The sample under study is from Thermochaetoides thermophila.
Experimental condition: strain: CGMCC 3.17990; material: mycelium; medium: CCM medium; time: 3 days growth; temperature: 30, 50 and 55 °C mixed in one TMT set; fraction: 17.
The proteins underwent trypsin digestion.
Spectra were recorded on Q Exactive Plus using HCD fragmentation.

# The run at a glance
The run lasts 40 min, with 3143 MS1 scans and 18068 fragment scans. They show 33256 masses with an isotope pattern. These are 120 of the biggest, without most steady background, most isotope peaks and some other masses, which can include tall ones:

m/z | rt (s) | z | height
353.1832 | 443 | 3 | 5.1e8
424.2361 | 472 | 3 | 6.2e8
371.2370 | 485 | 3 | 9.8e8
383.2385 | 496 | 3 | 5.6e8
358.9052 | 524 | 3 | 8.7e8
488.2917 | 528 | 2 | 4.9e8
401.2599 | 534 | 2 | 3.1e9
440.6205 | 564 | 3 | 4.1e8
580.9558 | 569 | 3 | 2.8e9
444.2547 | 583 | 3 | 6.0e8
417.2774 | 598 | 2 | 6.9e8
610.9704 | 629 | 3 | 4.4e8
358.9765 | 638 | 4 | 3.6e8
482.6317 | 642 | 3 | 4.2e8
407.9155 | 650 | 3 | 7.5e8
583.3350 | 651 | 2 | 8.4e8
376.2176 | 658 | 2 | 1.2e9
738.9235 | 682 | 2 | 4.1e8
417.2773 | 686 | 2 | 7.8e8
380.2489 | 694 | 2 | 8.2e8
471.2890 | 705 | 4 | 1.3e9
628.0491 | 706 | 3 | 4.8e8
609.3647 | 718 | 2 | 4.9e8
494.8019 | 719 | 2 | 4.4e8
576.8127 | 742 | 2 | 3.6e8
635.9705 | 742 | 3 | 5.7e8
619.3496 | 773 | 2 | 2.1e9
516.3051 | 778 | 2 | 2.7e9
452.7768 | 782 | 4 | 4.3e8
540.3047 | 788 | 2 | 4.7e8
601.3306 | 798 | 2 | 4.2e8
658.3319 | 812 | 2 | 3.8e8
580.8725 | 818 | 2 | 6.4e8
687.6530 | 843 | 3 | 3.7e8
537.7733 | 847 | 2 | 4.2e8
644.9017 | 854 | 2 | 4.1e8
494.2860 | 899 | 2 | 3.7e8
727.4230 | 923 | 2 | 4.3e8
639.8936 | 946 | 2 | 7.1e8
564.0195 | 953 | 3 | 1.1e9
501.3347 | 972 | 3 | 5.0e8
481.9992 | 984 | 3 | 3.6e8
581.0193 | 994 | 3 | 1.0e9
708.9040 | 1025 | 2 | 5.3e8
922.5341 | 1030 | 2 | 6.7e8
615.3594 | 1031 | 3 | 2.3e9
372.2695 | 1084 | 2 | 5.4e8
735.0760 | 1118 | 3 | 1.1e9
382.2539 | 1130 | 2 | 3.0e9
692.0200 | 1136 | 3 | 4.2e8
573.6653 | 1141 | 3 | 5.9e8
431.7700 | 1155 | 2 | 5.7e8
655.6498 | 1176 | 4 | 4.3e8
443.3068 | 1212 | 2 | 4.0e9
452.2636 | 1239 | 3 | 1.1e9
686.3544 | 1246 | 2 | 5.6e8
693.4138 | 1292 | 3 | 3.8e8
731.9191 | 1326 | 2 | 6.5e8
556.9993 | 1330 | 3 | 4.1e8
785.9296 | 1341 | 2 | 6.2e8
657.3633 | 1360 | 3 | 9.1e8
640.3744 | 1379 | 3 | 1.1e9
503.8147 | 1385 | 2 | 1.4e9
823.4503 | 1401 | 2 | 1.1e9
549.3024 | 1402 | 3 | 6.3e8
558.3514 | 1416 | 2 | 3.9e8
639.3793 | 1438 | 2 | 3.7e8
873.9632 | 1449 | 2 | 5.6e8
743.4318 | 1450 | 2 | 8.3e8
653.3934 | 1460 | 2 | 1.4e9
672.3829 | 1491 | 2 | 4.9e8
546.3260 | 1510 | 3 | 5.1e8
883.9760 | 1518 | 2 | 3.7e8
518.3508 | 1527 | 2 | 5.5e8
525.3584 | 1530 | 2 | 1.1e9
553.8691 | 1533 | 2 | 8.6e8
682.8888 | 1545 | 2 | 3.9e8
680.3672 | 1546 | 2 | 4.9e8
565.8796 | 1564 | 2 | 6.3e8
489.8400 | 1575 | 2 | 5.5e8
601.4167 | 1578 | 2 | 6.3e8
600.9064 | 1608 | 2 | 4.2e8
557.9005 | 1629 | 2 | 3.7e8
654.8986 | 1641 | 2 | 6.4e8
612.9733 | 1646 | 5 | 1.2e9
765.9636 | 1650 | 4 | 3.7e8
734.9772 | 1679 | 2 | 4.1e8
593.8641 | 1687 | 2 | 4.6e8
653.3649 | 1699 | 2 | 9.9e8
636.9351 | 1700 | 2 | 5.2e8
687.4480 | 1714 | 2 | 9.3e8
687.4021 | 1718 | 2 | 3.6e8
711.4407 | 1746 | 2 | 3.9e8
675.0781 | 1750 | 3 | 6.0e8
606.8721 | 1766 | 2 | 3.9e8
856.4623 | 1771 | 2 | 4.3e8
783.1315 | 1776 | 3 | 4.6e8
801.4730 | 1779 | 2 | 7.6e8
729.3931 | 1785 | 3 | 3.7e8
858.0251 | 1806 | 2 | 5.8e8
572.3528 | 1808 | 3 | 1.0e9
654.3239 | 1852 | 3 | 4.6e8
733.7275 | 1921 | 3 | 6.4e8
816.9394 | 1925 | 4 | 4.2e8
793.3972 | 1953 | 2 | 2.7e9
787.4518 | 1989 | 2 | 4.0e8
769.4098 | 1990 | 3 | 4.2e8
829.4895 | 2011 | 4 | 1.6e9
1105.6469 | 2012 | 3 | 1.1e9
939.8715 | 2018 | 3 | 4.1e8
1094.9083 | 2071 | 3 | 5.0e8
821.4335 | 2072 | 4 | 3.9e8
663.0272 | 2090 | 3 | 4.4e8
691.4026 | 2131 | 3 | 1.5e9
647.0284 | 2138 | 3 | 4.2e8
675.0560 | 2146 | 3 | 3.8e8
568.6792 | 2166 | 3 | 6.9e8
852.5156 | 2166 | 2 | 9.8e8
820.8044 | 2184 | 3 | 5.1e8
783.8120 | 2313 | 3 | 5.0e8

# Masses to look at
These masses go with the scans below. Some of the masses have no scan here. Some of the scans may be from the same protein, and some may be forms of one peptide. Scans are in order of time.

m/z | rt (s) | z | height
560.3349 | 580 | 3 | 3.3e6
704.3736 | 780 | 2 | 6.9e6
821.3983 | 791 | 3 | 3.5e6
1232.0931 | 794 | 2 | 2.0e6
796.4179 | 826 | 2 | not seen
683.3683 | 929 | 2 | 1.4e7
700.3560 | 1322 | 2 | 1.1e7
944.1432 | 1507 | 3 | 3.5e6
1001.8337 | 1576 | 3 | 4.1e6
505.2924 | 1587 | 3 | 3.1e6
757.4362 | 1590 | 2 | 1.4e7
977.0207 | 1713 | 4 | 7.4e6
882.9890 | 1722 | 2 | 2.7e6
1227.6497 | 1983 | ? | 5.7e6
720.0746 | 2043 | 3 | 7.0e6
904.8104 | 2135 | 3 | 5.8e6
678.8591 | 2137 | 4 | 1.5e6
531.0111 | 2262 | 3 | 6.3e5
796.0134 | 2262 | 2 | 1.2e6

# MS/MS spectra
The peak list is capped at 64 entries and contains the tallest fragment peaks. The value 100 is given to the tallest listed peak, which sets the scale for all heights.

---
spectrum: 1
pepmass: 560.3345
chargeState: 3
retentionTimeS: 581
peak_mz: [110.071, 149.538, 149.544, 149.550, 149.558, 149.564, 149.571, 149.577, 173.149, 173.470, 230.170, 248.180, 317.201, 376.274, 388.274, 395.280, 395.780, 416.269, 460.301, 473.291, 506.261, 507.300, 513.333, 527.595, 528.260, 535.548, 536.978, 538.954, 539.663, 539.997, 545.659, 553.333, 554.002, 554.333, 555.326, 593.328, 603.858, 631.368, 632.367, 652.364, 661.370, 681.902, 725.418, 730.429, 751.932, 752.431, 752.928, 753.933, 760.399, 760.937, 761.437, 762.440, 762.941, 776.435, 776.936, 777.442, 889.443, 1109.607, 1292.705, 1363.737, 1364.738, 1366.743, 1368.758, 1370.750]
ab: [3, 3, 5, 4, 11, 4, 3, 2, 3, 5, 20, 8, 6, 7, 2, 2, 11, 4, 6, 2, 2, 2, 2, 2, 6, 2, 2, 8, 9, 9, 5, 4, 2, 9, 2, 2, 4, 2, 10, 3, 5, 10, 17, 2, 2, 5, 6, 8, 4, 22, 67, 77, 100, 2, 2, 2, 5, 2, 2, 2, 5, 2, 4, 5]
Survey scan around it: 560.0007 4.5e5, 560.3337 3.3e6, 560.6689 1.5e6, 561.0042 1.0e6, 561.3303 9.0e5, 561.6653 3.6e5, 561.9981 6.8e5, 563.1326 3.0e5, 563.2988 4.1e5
Assignments: y1 376.274; y3^2 395.780; y4^2 460.301; y6^2 553.333; y7^2 603.858; y8^2 632.367; y9^2 681.902; b1 317.201; b2 416.269; b3 473.291; b6 760.399; b7 889.443; b9^2 652.364; a2 388.274; precursor-H2O^3 554.333; intact tag 230.170
Top candidate: (tmt)-SVGTGEEGK(tmt)K(tmt) [99%]

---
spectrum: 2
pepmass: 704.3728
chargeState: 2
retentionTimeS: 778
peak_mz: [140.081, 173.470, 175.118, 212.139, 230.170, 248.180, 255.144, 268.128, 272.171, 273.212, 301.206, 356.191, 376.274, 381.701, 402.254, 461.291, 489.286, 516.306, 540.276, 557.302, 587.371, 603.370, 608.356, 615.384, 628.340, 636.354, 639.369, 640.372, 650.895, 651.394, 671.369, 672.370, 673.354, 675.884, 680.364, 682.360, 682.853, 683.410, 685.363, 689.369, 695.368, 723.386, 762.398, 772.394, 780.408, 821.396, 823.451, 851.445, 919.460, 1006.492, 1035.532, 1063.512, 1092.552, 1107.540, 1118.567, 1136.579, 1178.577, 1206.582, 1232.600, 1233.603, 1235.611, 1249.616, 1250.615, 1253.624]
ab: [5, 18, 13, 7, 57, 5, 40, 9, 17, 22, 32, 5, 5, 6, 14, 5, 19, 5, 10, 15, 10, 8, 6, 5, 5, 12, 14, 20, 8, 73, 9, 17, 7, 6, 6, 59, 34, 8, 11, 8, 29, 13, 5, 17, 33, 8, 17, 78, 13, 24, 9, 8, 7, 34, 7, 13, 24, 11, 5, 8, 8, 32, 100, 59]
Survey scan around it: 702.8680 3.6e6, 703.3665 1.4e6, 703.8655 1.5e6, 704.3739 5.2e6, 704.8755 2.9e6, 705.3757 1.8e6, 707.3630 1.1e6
Assignments: y1 175.118; y2 272.171; y5 557.302; y6 628.340; y7 685.363; y8 772.394; y9 919.460; y10 1006.492; y11 1107.540; b1 301.206; b2 402.254; b3 489.286; b4 636.354; b5 723.386; b6 780.408; b7 851.445; b9 1035.532; b10 1136.579; y2-NH3 255.144; y3-NH3 356.191; y5-NH3 540.276; b6-H2O 762.398; b10-H2O 1118.567; a1 273.212; a3 461.291; a4 608.356; a7 823.451; precursor-H2O^2 695.368; intact tag 230.170
Top candidate: (tmt)-ATSFSGAPSTPR [99%]

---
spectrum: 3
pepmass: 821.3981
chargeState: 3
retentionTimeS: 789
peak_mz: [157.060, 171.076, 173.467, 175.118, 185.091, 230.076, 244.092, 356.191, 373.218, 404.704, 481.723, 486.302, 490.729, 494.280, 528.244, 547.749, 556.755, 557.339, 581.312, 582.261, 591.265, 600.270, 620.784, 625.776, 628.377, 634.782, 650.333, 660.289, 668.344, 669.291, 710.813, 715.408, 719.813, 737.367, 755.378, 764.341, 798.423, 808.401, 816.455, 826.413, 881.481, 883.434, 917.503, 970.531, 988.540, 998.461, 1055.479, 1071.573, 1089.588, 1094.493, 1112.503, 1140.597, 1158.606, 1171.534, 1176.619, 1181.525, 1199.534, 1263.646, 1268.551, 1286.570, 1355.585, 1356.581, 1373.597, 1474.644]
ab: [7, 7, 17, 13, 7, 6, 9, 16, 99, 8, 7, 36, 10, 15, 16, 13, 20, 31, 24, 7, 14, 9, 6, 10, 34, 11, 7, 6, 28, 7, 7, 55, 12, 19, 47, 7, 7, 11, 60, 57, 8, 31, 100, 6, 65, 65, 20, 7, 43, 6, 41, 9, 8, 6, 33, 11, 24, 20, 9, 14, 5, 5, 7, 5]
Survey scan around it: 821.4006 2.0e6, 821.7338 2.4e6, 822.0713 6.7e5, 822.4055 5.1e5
Assignments: y1 175.118; y3 373.218; y4 486.302; y5 557.339; y6 628.377; y7 715.408; y8 816.455; y9 917.503; y10 988.540; y11 1089.588; y12 1176.619; y13 1263.646; b2 494.280; b3 581.312; b4 668.344; b5 755.378; b6 826.413; b7 883.434; b8 998.461; b9 1055.479; b10 1112.503; b11 1199.534; b12 1286.570; b13 1373.597; b14 1474.644; y3-NH3 356.191; y10-H2O 970.531; y11-H2O 1071.573; y12-H2O 1158.606; b4-H2O 650.333; b5-H2O 737.367; b6-H2O 808.401; b10-H2O 1094.493; b11-H2O 1181.525; b12-H2O 1268.551; b13-H2O 1355.585; a11 1171.534; int GDG 230.076; int AGD 244.092; b13-H2O 13C 1356.581
Top candidate: (tmt)-TYSSSAGDGGSSSTATTSAALPTR [99%]

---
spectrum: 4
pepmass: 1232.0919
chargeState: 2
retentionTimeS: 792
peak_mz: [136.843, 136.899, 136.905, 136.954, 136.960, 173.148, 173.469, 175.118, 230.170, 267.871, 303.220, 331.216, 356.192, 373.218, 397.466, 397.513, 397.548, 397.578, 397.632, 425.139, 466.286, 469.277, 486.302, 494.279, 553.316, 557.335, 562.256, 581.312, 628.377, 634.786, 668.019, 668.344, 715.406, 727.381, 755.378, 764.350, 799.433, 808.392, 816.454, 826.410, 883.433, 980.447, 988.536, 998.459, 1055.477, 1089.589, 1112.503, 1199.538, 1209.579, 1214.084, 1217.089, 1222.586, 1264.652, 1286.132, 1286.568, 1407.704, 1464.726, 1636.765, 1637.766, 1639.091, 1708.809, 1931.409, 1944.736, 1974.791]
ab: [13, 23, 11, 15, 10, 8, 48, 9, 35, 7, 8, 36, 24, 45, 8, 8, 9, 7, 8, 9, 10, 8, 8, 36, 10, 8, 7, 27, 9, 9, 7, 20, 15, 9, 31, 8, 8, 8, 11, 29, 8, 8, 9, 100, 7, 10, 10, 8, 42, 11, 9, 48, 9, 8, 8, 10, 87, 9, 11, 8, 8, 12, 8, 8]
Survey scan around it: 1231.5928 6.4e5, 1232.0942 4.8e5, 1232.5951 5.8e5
Assignments: y1 175.118; y3 373.218; y4 486.302; y5 557.335; y6 628.377; y7 715.406; y8 816.454; y10 988.536; y11 1089.589; y15 1407.704; y16 1464.726; y18 1636.765; b1 331.216; b2 494.279; b3 581.312; b4 668.344; b5 755.378; b6 826.410; b7 883.433; b8 998.459; b9 1055.477; b10 1112.503; b11 1199.538; b12 1286.568; y3-NH3 356.192; y4-NH3 469.277; y8-NH3 799.433; b8-H2O 980.447; a1 303.220; a2 466.286; a3 553.316; a5 727.381; precursor-H2O^2 1222.586; intact tag 230.170; y18 13C 1637.766
Top candidate: (tmt)-TYSSSAGDGGSSSTATTSAALPTR picked at isotope +1 [99%]

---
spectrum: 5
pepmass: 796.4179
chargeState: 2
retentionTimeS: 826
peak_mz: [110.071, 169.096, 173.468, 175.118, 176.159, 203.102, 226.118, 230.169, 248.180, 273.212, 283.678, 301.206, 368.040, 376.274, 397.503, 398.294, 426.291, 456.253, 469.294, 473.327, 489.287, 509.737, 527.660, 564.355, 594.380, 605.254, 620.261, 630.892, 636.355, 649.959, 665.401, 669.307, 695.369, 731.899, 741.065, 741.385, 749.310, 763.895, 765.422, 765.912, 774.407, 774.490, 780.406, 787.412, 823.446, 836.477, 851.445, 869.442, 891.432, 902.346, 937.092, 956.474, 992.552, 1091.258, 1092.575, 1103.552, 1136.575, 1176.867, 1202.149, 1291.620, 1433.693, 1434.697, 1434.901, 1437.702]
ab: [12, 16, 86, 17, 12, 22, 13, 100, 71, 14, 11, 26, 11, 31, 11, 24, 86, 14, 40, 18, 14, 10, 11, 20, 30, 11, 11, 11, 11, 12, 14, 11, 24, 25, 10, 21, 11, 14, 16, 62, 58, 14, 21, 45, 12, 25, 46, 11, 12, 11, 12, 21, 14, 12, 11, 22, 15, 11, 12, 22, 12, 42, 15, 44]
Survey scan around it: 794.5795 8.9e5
Relative to scan 2, this peptide measures about 184.09 Da heavier. Shared peaks include that scan's b1, b3, b4, b6, b7 and b10. Shifted by that mass: scan 2's y2 to 456.253 (y4 here), y5 to 741.385 (y7 here), y7 to 869.442 (y9 here), y8 to 956.474 (y10 here), y9 to 1103.552 (y11 here).
Assignments: y2 203.102; y4 456.253; y7 741.385; y9 869.442; y10 956.474; y11 1103.552; y13 1291.620; b1 301.206; b3 489.287; b4 636.355; b6 780.406; b7 851.445; b10 1136.575; b12^2 695.369; a1 273.212; a7 823.446; precursor-H2O^2 787.412; int GAP 226.118; intact tag 230.169
Top candidate: (tmt)-ATSFSGAPSTPRPS [99%]

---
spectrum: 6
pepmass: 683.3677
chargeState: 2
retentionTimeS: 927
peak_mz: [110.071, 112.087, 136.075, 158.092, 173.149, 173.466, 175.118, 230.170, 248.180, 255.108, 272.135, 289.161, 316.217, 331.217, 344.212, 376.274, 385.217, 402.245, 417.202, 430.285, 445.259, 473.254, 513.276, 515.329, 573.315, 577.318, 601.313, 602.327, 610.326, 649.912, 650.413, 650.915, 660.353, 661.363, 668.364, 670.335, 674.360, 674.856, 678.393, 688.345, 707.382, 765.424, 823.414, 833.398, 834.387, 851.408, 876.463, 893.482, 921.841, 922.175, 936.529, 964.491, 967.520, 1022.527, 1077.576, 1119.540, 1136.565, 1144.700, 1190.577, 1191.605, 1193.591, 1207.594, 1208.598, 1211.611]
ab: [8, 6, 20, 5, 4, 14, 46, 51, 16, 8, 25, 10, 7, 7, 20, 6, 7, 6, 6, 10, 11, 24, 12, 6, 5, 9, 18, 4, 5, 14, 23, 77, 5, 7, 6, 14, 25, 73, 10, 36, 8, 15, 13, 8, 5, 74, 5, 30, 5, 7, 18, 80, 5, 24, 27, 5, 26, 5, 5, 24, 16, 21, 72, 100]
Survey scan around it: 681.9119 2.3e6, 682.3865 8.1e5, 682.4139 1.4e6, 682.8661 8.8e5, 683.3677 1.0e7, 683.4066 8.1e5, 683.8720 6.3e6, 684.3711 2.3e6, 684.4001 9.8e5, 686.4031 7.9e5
Assignments: y1 175.118; y2 289.161; y3 402.245; y4 515.329; y5 678.393; y6 765.424; y7 893.482; y8 1022.527; b1 344.212; b2 473.254; b3 601.313; b4 688.345; b5 851.408; b6 964.491; b7 1077.576; y1-NH3 158.092; y2-NH3 272.135; y3-NH3 385.217; y5-NH3 661.363; y7-NH3 876.463; b4-H2O 670.335; b5-H2O 833.398; b5-NH3 834.387; a1 316.217; a2 445.259; a3 573.315; a4 660.353; a5 823.414; precursor-H2O^2 674.360; precursor-NH3^2 674.856; imm. R-NH3 112.087; imm. Y 136.075; intact tag 230.170
Top candidate: (tmt)-NEQSYLINR [99%]

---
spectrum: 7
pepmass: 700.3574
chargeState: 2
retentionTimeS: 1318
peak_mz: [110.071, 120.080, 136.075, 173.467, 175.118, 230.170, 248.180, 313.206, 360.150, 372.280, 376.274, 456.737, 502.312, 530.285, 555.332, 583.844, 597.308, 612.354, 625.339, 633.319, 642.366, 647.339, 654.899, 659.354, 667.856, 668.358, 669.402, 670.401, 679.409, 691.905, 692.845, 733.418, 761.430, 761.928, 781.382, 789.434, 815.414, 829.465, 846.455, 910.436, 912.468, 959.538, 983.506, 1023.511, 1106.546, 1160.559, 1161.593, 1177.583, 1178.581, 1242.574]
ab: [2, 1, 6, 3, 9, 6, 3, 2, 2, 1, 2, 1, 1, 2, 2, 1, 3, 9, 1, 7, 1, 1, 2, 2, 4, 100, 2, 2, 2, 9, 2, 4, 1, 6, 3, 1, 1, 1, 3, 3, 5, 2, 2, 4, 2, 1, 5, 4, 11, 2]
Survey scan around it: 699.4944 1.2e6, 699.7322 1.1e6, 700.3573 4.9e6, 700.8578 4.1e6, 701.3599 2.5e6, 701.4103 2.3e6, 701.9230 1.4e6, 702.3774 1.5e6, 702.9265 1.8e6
Assignments: y1 175.118; y7 781.382; y8 910.436; y9 1023.511; y3-NH3 360.150; b3-CH4SO 555.332; b4-CH4SO 642.366; b5-CH4SO 789.434; b6-CH4SO 846.455; b7-CH4SO 959.538; b9-CH4SO 1161.593; precursor-CH4SO^2 668.358; imm. F 120.080; intact tag 230.170
Top candidate: (tmt)-M(ox)LESFGLSDR [90%]

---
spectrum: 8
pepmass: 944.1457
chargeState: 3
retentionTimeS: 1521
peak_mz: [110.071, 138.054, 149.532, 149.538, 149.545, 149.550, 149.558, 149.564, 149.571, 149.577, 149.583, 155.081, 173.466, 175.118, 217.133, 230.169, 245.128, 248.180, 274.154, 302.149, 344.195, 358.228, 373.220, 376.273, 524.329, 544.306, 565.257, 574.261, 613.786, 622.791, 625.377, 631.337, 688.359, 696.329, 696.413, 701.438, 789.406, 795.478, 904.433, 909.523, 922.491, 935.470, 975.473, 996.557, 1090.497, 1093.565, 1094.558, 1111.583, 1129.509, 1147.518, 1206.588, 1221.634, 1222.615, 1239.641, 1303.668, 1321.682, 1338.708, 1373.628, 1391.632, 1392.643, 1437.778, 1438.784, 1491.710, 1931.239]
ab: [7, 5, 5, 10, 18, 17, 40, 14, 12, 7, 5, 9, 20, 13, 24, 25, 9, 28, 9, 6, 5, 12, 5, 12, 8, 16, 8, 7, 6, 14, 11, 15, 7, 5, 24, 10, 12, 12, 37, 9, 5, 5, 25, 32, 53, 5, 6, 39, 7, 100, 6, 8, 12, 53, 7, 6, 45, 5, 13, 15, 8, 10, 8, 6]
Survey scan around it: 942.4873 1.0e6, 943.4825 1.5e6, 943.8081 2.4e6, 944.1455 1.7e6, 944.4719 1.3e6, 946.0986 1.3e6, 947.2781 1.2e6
Assignments: y1 175.118; y4 524.329; y5 625.377; y6 696.413; y7 795.478; y8 909.523; y9 996.557; y10 1111.583; y11 1239.641; y12 1338.708; y13 1437.778; b1 358.228; b2 544.306; b3 631.337; b4 688.359; b5 789.406; b6 904.433; b7 975.473; b8 1090.497; b9 1147.518; b11 1391.632; y10-H2O 1093.565; y10-NH3 1094.558; y11-H2O 1221.634; y11-NH3 1222.615; y12-NH3 1321.682; b9-H2O 1129.509; b11-H2O 1373.628; int GP 155.081; int PF-CO 217.133; int PF 245.128; int GPF 302.149; int PFV 344.195; imm. H 110.071; intact tag 230.169; b11 13C 1392.643; y13 13C 1438.784
Top candidate: (tmt)-QWSGTDADGPFVVQDSNVATHLVR picked at isotope +2 [99%]

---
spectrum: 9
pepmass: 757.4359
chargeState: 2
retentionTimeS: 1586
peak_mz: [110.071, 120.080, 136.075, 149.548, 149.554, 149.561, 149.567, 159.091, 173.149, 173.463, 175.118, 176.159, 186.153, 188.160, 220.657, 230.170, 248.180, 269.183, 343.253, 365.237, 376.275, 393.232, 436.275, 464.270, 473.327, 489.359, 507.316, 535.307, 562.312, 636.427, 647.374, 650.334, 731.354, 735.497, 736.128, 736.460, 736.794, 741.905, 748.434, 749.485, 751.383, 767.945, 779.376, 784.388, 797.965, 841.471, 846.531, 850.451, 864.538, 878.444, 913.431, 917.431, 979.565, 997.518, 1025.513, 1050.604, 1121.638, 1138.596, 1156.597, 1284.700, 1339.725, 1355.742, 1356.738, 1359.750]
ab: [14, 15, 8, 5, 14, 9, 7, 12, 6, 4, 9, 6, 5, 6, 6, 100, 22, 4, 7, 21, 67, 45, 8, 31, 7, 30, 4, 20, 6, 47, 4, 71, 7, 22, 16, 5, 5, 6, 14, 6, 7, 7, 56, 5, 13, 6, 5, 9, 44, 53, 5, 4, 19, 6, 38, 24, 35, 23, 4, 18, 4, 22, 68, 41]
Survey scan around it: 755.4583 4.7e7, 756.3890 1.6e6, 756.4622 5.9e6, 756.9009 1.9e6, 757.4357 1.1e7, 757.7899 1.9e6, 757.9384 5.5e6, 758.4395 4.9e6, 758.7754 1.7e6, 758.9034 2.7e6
Assignments: y1 376.275; y2 489.359; y3 636.427; y4 735.497; y5 864.538; y6 979.565; y7 1050.604; y8 1121.638; b1 393.232; b2 464.270; b3 535.307; b4 650.334; b5 779.376; b6 878.444; b7 1025.513; b8 1138.596; y5-H2O 846.531; a1 365.237; a2 436.275; a3 507.316; a5 751.383; a6 850.451; a7 997.518; precursor-H2O^2 748.434; imm. F 120.080; imm. Y 136.075; intact tag 230.170
Top candidate: (tmt)-YAADEVFLK(tmt) [99%]

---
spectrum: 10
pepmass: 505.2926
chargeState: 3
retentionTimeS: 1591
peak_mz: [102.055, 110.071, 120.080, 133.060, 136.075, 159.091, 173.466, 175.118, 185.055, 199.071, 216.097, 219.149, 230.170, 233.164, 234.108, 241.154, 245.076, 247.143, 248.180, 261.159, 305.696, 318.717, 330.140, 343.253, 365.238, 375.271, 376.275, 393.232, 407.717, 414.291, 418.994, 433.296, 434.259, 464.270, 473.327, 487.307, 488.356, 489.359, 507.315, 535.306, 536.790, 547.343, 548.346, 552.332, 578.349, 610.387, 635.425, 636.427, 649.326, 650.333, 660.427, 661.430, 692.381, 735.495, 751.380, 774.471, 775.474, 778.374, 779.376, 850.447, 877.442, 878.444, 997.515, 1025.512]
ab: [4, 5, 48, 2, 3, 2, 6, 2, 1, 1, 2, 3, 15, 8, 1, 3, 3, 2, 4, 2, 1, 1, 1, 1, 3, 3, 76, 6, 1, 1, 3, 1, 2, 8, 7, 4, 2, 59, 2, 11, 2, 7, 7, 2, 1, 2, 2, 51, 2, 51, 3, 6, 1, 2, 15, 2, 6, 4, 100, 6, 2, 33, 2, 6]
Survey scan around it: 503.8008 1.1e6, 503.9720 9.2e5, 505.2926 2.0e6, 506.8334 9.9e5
Same neutral mass as scan 9, at another charge and at about the same time. Recurring here: that scan's b4, b5, b6, b7, y1, y2, y3 and y4.
Assignments: y1 376.275; y2 489.359; y3 636.427; y3^2 318.717; y4 735.495; b1 393.232; b2 464.270; b3 535.306; b4 650.333; b5 779.376; b6 878.444; b7 1025.512; a1 365.238; a3 507.315; a5 751.380; a6 850.447; a7 997.515; int VF-CO 219.149; int FL-CO 233.164; int DE 245.076; int VF 247.143; int FL 261.159; imm. E 102.055; imm. F 120.080; imm. Y 136.075; intact tag 230.170
Top candidate: (tmt)-YAADEVFLK(tmt) [99%]

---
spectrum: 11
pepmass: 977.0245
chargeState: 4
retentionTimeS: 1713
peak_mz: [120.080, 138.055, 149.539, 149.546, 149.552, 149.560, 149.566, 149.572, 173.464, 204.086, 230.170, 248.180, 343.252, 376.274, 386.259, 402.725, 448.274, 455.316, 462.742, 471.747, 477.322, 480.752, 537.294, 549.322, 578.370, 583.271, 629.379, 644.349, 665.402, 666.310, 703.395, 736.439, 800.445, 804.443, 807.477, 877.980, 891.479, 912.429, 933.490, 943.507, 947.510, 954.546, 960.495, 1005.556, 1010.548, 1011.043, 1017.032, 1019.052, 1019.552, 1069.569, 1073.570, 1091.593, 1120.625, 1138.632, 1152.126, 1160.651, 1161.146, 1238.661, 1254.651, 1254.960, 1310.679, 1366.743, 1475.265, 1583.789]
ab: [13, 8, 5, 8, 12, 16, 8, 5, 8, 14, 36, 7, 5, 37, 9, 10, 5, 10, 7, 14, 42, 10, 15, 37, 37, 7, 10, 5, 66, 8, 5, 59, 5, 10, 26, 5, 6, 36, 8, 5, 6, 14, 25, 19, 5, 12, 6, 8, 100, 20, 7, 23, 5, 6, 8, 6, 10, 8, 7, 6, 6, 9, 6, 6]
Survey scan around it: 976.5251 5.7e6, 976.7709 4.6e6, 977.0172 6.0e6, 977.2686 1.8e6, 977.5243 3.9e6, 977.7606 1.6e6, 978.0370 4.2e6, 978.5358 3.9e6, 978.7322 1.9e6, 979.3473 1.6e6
Assignments: y1 376.274; y2 477.322; y3 578.370; y4 665.402; y5 736.439; y6 807.477; y7 954.546; y8 1069.569; y16^2 933.490; y18^2 1160.651; b2 448.274; b3 549.322; b5 703.395; b6 804.443; b7 891.479; b9 1091.593; b10 1238.661; b14 1583.789; b16^2 1019.552; b19^2 1152.126; b22^2 1310.679; b25^2 1475.265; b8-H2O 960.495; b9-H2O 1073.570; b16-H2O^2 1010.548; b16-NH3^2 1011.043; int PK(tmt) 455.316; int PPATTD 583.271; imm. F 120.080; intact tag 230.170; y18^2 13C 1161.146
Top candidate: (tmt)-FATPGTSSIFGSSNPK(tmt)PPATTDTIDFAASTTK(tmt) picked at isotope +2 [99%]

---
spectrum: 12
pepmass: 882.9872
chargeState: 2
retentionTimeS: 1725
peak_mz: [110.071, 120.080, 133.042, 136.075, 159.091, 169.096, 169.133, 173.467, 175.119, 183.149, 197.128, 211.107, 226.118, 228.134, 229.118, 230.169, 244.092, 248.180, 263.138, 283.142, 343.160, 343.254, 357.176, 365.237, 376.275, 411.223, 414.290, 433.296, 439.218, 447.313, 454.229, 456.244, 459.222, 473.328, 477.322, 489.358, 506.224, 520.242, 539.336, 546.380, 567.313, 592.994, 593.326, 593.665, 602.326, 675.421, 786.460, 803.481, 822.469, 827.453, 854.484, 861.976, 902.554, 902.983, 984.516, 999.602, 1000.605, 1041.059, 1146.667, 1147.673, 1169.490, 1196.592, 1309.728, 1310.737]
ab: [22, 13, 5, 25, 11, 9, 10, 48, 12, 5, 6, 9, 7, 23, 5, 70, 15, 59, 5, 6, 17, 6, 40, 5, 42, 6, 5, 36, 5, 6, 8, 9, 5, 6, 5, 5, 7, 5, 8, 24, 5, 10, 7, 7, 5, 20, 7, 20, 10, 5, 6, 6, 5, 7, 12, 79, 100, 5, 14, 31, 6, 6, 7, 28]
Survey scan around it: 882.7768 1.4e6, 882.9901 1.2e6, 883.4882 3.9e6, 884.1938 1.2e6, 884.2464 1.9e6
Assignments: y1 376.275; y2 433.296; y3 546.380; y4 675.421; y5 803.481; y6 902.554; y7 999.602; y8 1146.667; y9 1309.728; b2 228.134; b3 357.176; b4 456.244; y5-NH3 786.460; b2-NH3 211.107; b4-NH3 439.218; int NEV 343.160; int PVQE 454.229; int NEVY 506.224; int PVQEL 567.313; imm. F 120.080; imm. Y 136.075; intact tag 230.169
Top candidate: LNEVYFPVQELGK(tmt) [99%]

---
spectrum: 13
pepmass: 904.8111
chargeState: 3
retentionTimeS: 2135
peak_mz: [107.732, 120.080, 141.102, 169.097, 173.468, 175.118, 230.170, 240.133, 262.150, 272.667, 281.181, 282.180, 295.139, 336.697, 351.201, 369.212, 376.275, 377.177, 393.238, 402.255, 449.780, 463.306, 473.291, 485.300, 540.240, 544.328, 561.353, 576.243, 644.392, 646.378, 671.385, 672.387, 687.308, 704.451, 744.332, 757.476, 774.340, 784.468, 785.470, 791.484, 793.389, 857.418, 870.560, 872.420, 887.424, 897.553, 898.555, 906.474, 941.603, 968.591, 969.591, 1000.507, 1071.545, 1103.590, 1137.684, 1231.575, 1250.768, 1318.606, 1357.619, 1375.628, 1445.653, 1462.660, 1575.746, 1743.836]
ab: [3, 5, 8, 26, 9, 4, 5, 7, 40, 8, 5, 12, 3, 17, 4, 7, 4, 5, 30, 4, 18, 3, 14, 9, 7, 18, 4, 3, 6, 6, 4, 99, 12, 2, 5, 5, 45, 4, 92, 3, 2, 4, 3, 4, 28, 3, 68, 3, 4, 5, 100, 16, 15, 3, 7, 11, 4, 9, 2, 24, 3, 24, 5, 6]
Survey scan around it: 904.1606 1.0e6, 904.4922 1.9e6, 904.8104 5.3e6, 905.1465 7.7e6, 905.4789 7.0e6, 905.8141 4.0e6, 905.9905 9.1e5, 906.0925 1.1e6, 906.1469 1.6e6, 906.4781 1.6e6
Assignments: y1 175.118; y2 262.150; y3 377.177; y4 540.240; y5 687.308; y6 774.340; y7 887.424; y8 1000.507; y9 1071.545; y10 1231.575; y11 1318.606; y12 1375.628; y13 1462.660; y14 1575.746; y16 1743.836; y16^2 872.420; b2 402.255; b3 473.291; b4 544.328; b5 672.387; b6 785.470; b7 898.555; b8 969.591; b10 1137.684; b11 1250.768; y12-H2O 1357.619; a5 644.392; a6 757.476; a7 870.560; int AP-CO 141.102; int AP 169.097; int APA 240.133; int LAP 282.180; int PALS 369.212; imm. F 120.080; intact tag 230.170
Top candidate: (tmt)-TAAAQLLAPALSGSC(cam)ALLSFYDSR [99%]

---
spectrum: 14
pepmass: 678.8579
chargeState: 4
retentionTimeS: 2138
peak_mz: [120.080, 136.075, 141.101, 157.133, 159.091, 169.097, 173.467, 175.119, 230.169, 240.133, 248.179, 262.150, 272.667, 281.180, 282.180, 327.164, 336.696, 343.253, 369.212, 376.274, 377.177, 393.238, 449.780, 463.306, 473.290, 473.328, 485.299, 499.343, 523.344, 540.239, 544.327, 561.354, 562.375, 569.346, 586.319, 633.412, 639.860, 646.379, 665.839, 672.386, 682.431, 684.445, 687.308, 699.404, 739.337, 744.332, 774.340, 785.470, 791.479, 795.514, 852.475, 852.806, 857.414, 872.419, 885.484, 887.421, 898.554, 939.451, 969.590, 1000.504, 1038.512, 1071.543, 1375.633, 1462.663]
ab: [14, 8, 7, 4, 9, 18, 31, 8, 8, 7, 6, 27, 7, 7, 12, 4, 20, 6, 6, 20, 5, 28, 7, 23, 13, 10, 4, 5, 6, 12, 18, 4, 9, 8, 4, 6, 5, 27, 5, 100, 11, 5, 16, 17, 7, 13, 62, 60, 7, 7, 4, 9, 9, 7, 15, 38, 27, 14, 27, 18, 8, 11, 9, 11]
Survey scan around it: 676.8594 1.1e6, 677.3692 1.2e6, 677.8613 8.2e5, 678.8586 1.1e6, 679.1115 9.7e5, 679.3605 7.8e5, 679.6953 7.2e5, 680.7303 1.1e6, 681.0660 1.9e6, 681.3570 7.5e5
The same neutral mass as scan 13, at another charge and at about the same time. The peaks in common include scan 13's y5, y6, y7, y8, y9, y12, y13 and y16^2.
Assignments: y1 175.119; y2 262.150; y3 377.177; y4 540.239; y5 687.308; y6 774.340; y7 887.421; y8 1000.504; y9 1071.543; y12 1375.633; y13 1462.663; y16^2 872.419; b3 473.290; b4 544.327; b5 672.386; b6 785.470; b7 898.554; b8 969.590; int AP-CO 141.101; int AP 169.097; int APA 240.133; int LAP 282.180; int PALS 369.212; imm. F 120.080; imm. Y 136.075; intact tag 230.169
Top candidate: (tmt)-TAAAQLLAPALSGSC(cam)ALLSFYDSR [99%]

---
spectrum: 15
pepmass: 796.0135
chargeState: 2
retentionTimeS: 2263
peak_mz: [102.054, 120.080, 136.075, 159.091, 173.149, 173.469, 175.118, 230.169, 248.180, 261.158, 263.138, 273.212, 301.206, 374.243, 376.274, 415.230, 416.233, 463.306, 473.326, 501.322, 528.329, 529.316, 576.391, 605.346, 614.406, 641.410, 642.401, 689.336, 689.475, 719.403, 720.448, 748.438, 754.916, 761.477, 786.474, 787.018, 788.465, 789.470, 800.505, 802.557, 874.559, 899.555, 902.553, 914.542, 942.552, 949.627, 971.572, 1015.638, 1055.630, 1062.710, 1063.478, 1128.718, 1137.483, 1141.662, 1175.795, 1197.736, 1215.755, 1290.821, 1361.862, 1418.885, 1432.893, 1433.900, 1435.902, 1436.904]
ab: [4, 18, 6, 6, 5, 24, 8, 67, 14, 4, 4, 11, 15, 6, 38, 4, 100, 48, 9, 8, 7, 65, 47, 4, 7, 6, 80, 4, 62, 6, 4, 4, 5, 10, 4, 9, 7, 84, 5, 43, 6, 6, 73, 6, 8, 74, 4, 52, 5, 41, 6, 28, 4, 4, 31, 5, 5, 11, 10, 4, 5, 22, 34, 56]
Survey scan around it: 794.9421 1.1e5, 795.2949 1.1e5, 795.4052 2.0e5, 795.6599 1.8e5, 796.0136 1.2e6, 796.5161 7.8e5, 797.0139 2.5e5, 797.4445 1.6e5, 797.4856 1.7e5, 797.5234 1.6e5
Assignments: y1 376.274; y2 463.306; y3 576.391; y4 689.475; y5 802.557; y6 949.627; y7 1062.710; y8 1175.795; y9 1290.821; b1 301.206; b2 416.233; b3 529.316; b4 642.401; b5 789.470; b6 902.553; b7 1015.638; b8 1128.718; b9 1215.755; b9-H2O 1197.736; a1 273.212; a3 501.322; a4 614.406; a5 761.477; a6 874.559; int IF 261.158; int IIF 374.243; imm. F 120.080; intact tag 230.169
Top candidate: (tmt)-ADIIFIILSK(tmt) [99%]

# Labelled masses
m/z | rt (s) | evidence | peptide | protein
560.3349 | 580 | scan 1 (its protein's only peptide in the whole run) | (tmt)-SVGTGEEGK(tmt)K(tmt) | Putative peroxisomal membrane protein (G0RYM3) (rests on one peptide)
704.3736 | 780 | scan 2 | (tmt)-ATSFSGAPSTPR | NUP152
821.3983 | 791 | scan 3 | (tmt)-TYSSSAGDGGSSSTATTSAALPTR | Type 2C protein phosphatase-like protein (G0RY99)
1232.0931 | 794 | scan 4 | (tmt)-TYSSSAGDGGSSSTATTSAALPTR picked at isotope +1 | Type 2C protein phosphatase-like protein (G0RY99)
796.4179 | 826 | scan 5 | (tmt)-ATSFSGAPSTPRPS | NUP152
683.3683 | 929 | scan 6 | (tmt)-NEQSYLINR | Type 2C protein phosphatase-like protein (G0RY99)
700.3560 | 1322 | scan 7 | (tmt)-M(ox)LESFGLSDR | Uncharacterized protein (G0SHL3)
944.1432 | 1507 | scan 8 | (tmt)-QWSGTDADGPFVVQDSNVATHLVR picked at isotope +2 | Type 2C protein phosphatase-like protein (G0RY99)
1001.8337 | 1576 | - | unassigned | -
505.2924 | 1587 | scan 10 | (tmt)-YAADEVFLK(tmt) | NUP152
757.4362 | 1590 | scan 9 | (tmt)-YAADEVFLK(tmt) | NUP152
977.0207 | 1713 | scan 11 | (tmt)-FATPGTSSIFGSSNPK(tmt)PPATTDTIDFAASTTK(tmt) picked at isotope +2 | NUP152
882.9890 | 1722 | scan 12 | LNEVYFPVQELGK(tmt) | Uncharacterized protein (G0SHL3)
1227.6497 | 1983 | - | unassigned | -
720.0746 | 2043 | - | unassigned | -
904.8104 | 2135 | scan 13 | (tmt)-TAAAQLLAPALSGSC(cam)ALLSFYDSR | Type 2C protein phosphatase-like protein (G0RY99)
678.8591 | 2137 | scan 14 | (tmt)-TAAAQLLAPALSGSC(cam)ALLSFYDSR | Type 2C protein phosphatase-like protein (G0RY99)
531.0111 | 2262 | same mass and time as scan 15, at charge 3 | (tmt)-ADIIFIILSK(tmt) | 6-phosphogluconate dehydrogenase NADP-binding domain-containing protein (G0S5H5)
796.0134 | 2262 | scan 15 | (tmt)-ADIIFIILSK(tmt) | 6-phosphogluconate dehydrogenase NADP-binding domain-containing protein (G0S5H5)

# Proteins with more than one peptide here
- Scans 2, 5, 9, 10 and 11: 4 peptides of Nucleoporin NUP152 (NUP152, G0SDP9, Chaetomium thermophilum). These scans cover residues 148-161, 283-291 and 580-611 of its 1463 residues.
- Scans 3, 4, 6, 8, 13 and 14: 4 peptides of Type 2C protein phosphatase-like protein (CTHT_0005940, G0RY99, Chaetomium thermophilum). These scans cover residues 122-145, 193-201, 319-342 and 556-579 of its 639 residues.
- Scans 7 and 12: 2 peptides of Uncharacterized protein (CTHT_0070440, G0SHL3, Chaetomium thermophilum). These scans cover residues 235-247 and 296-305 of its 497 residues.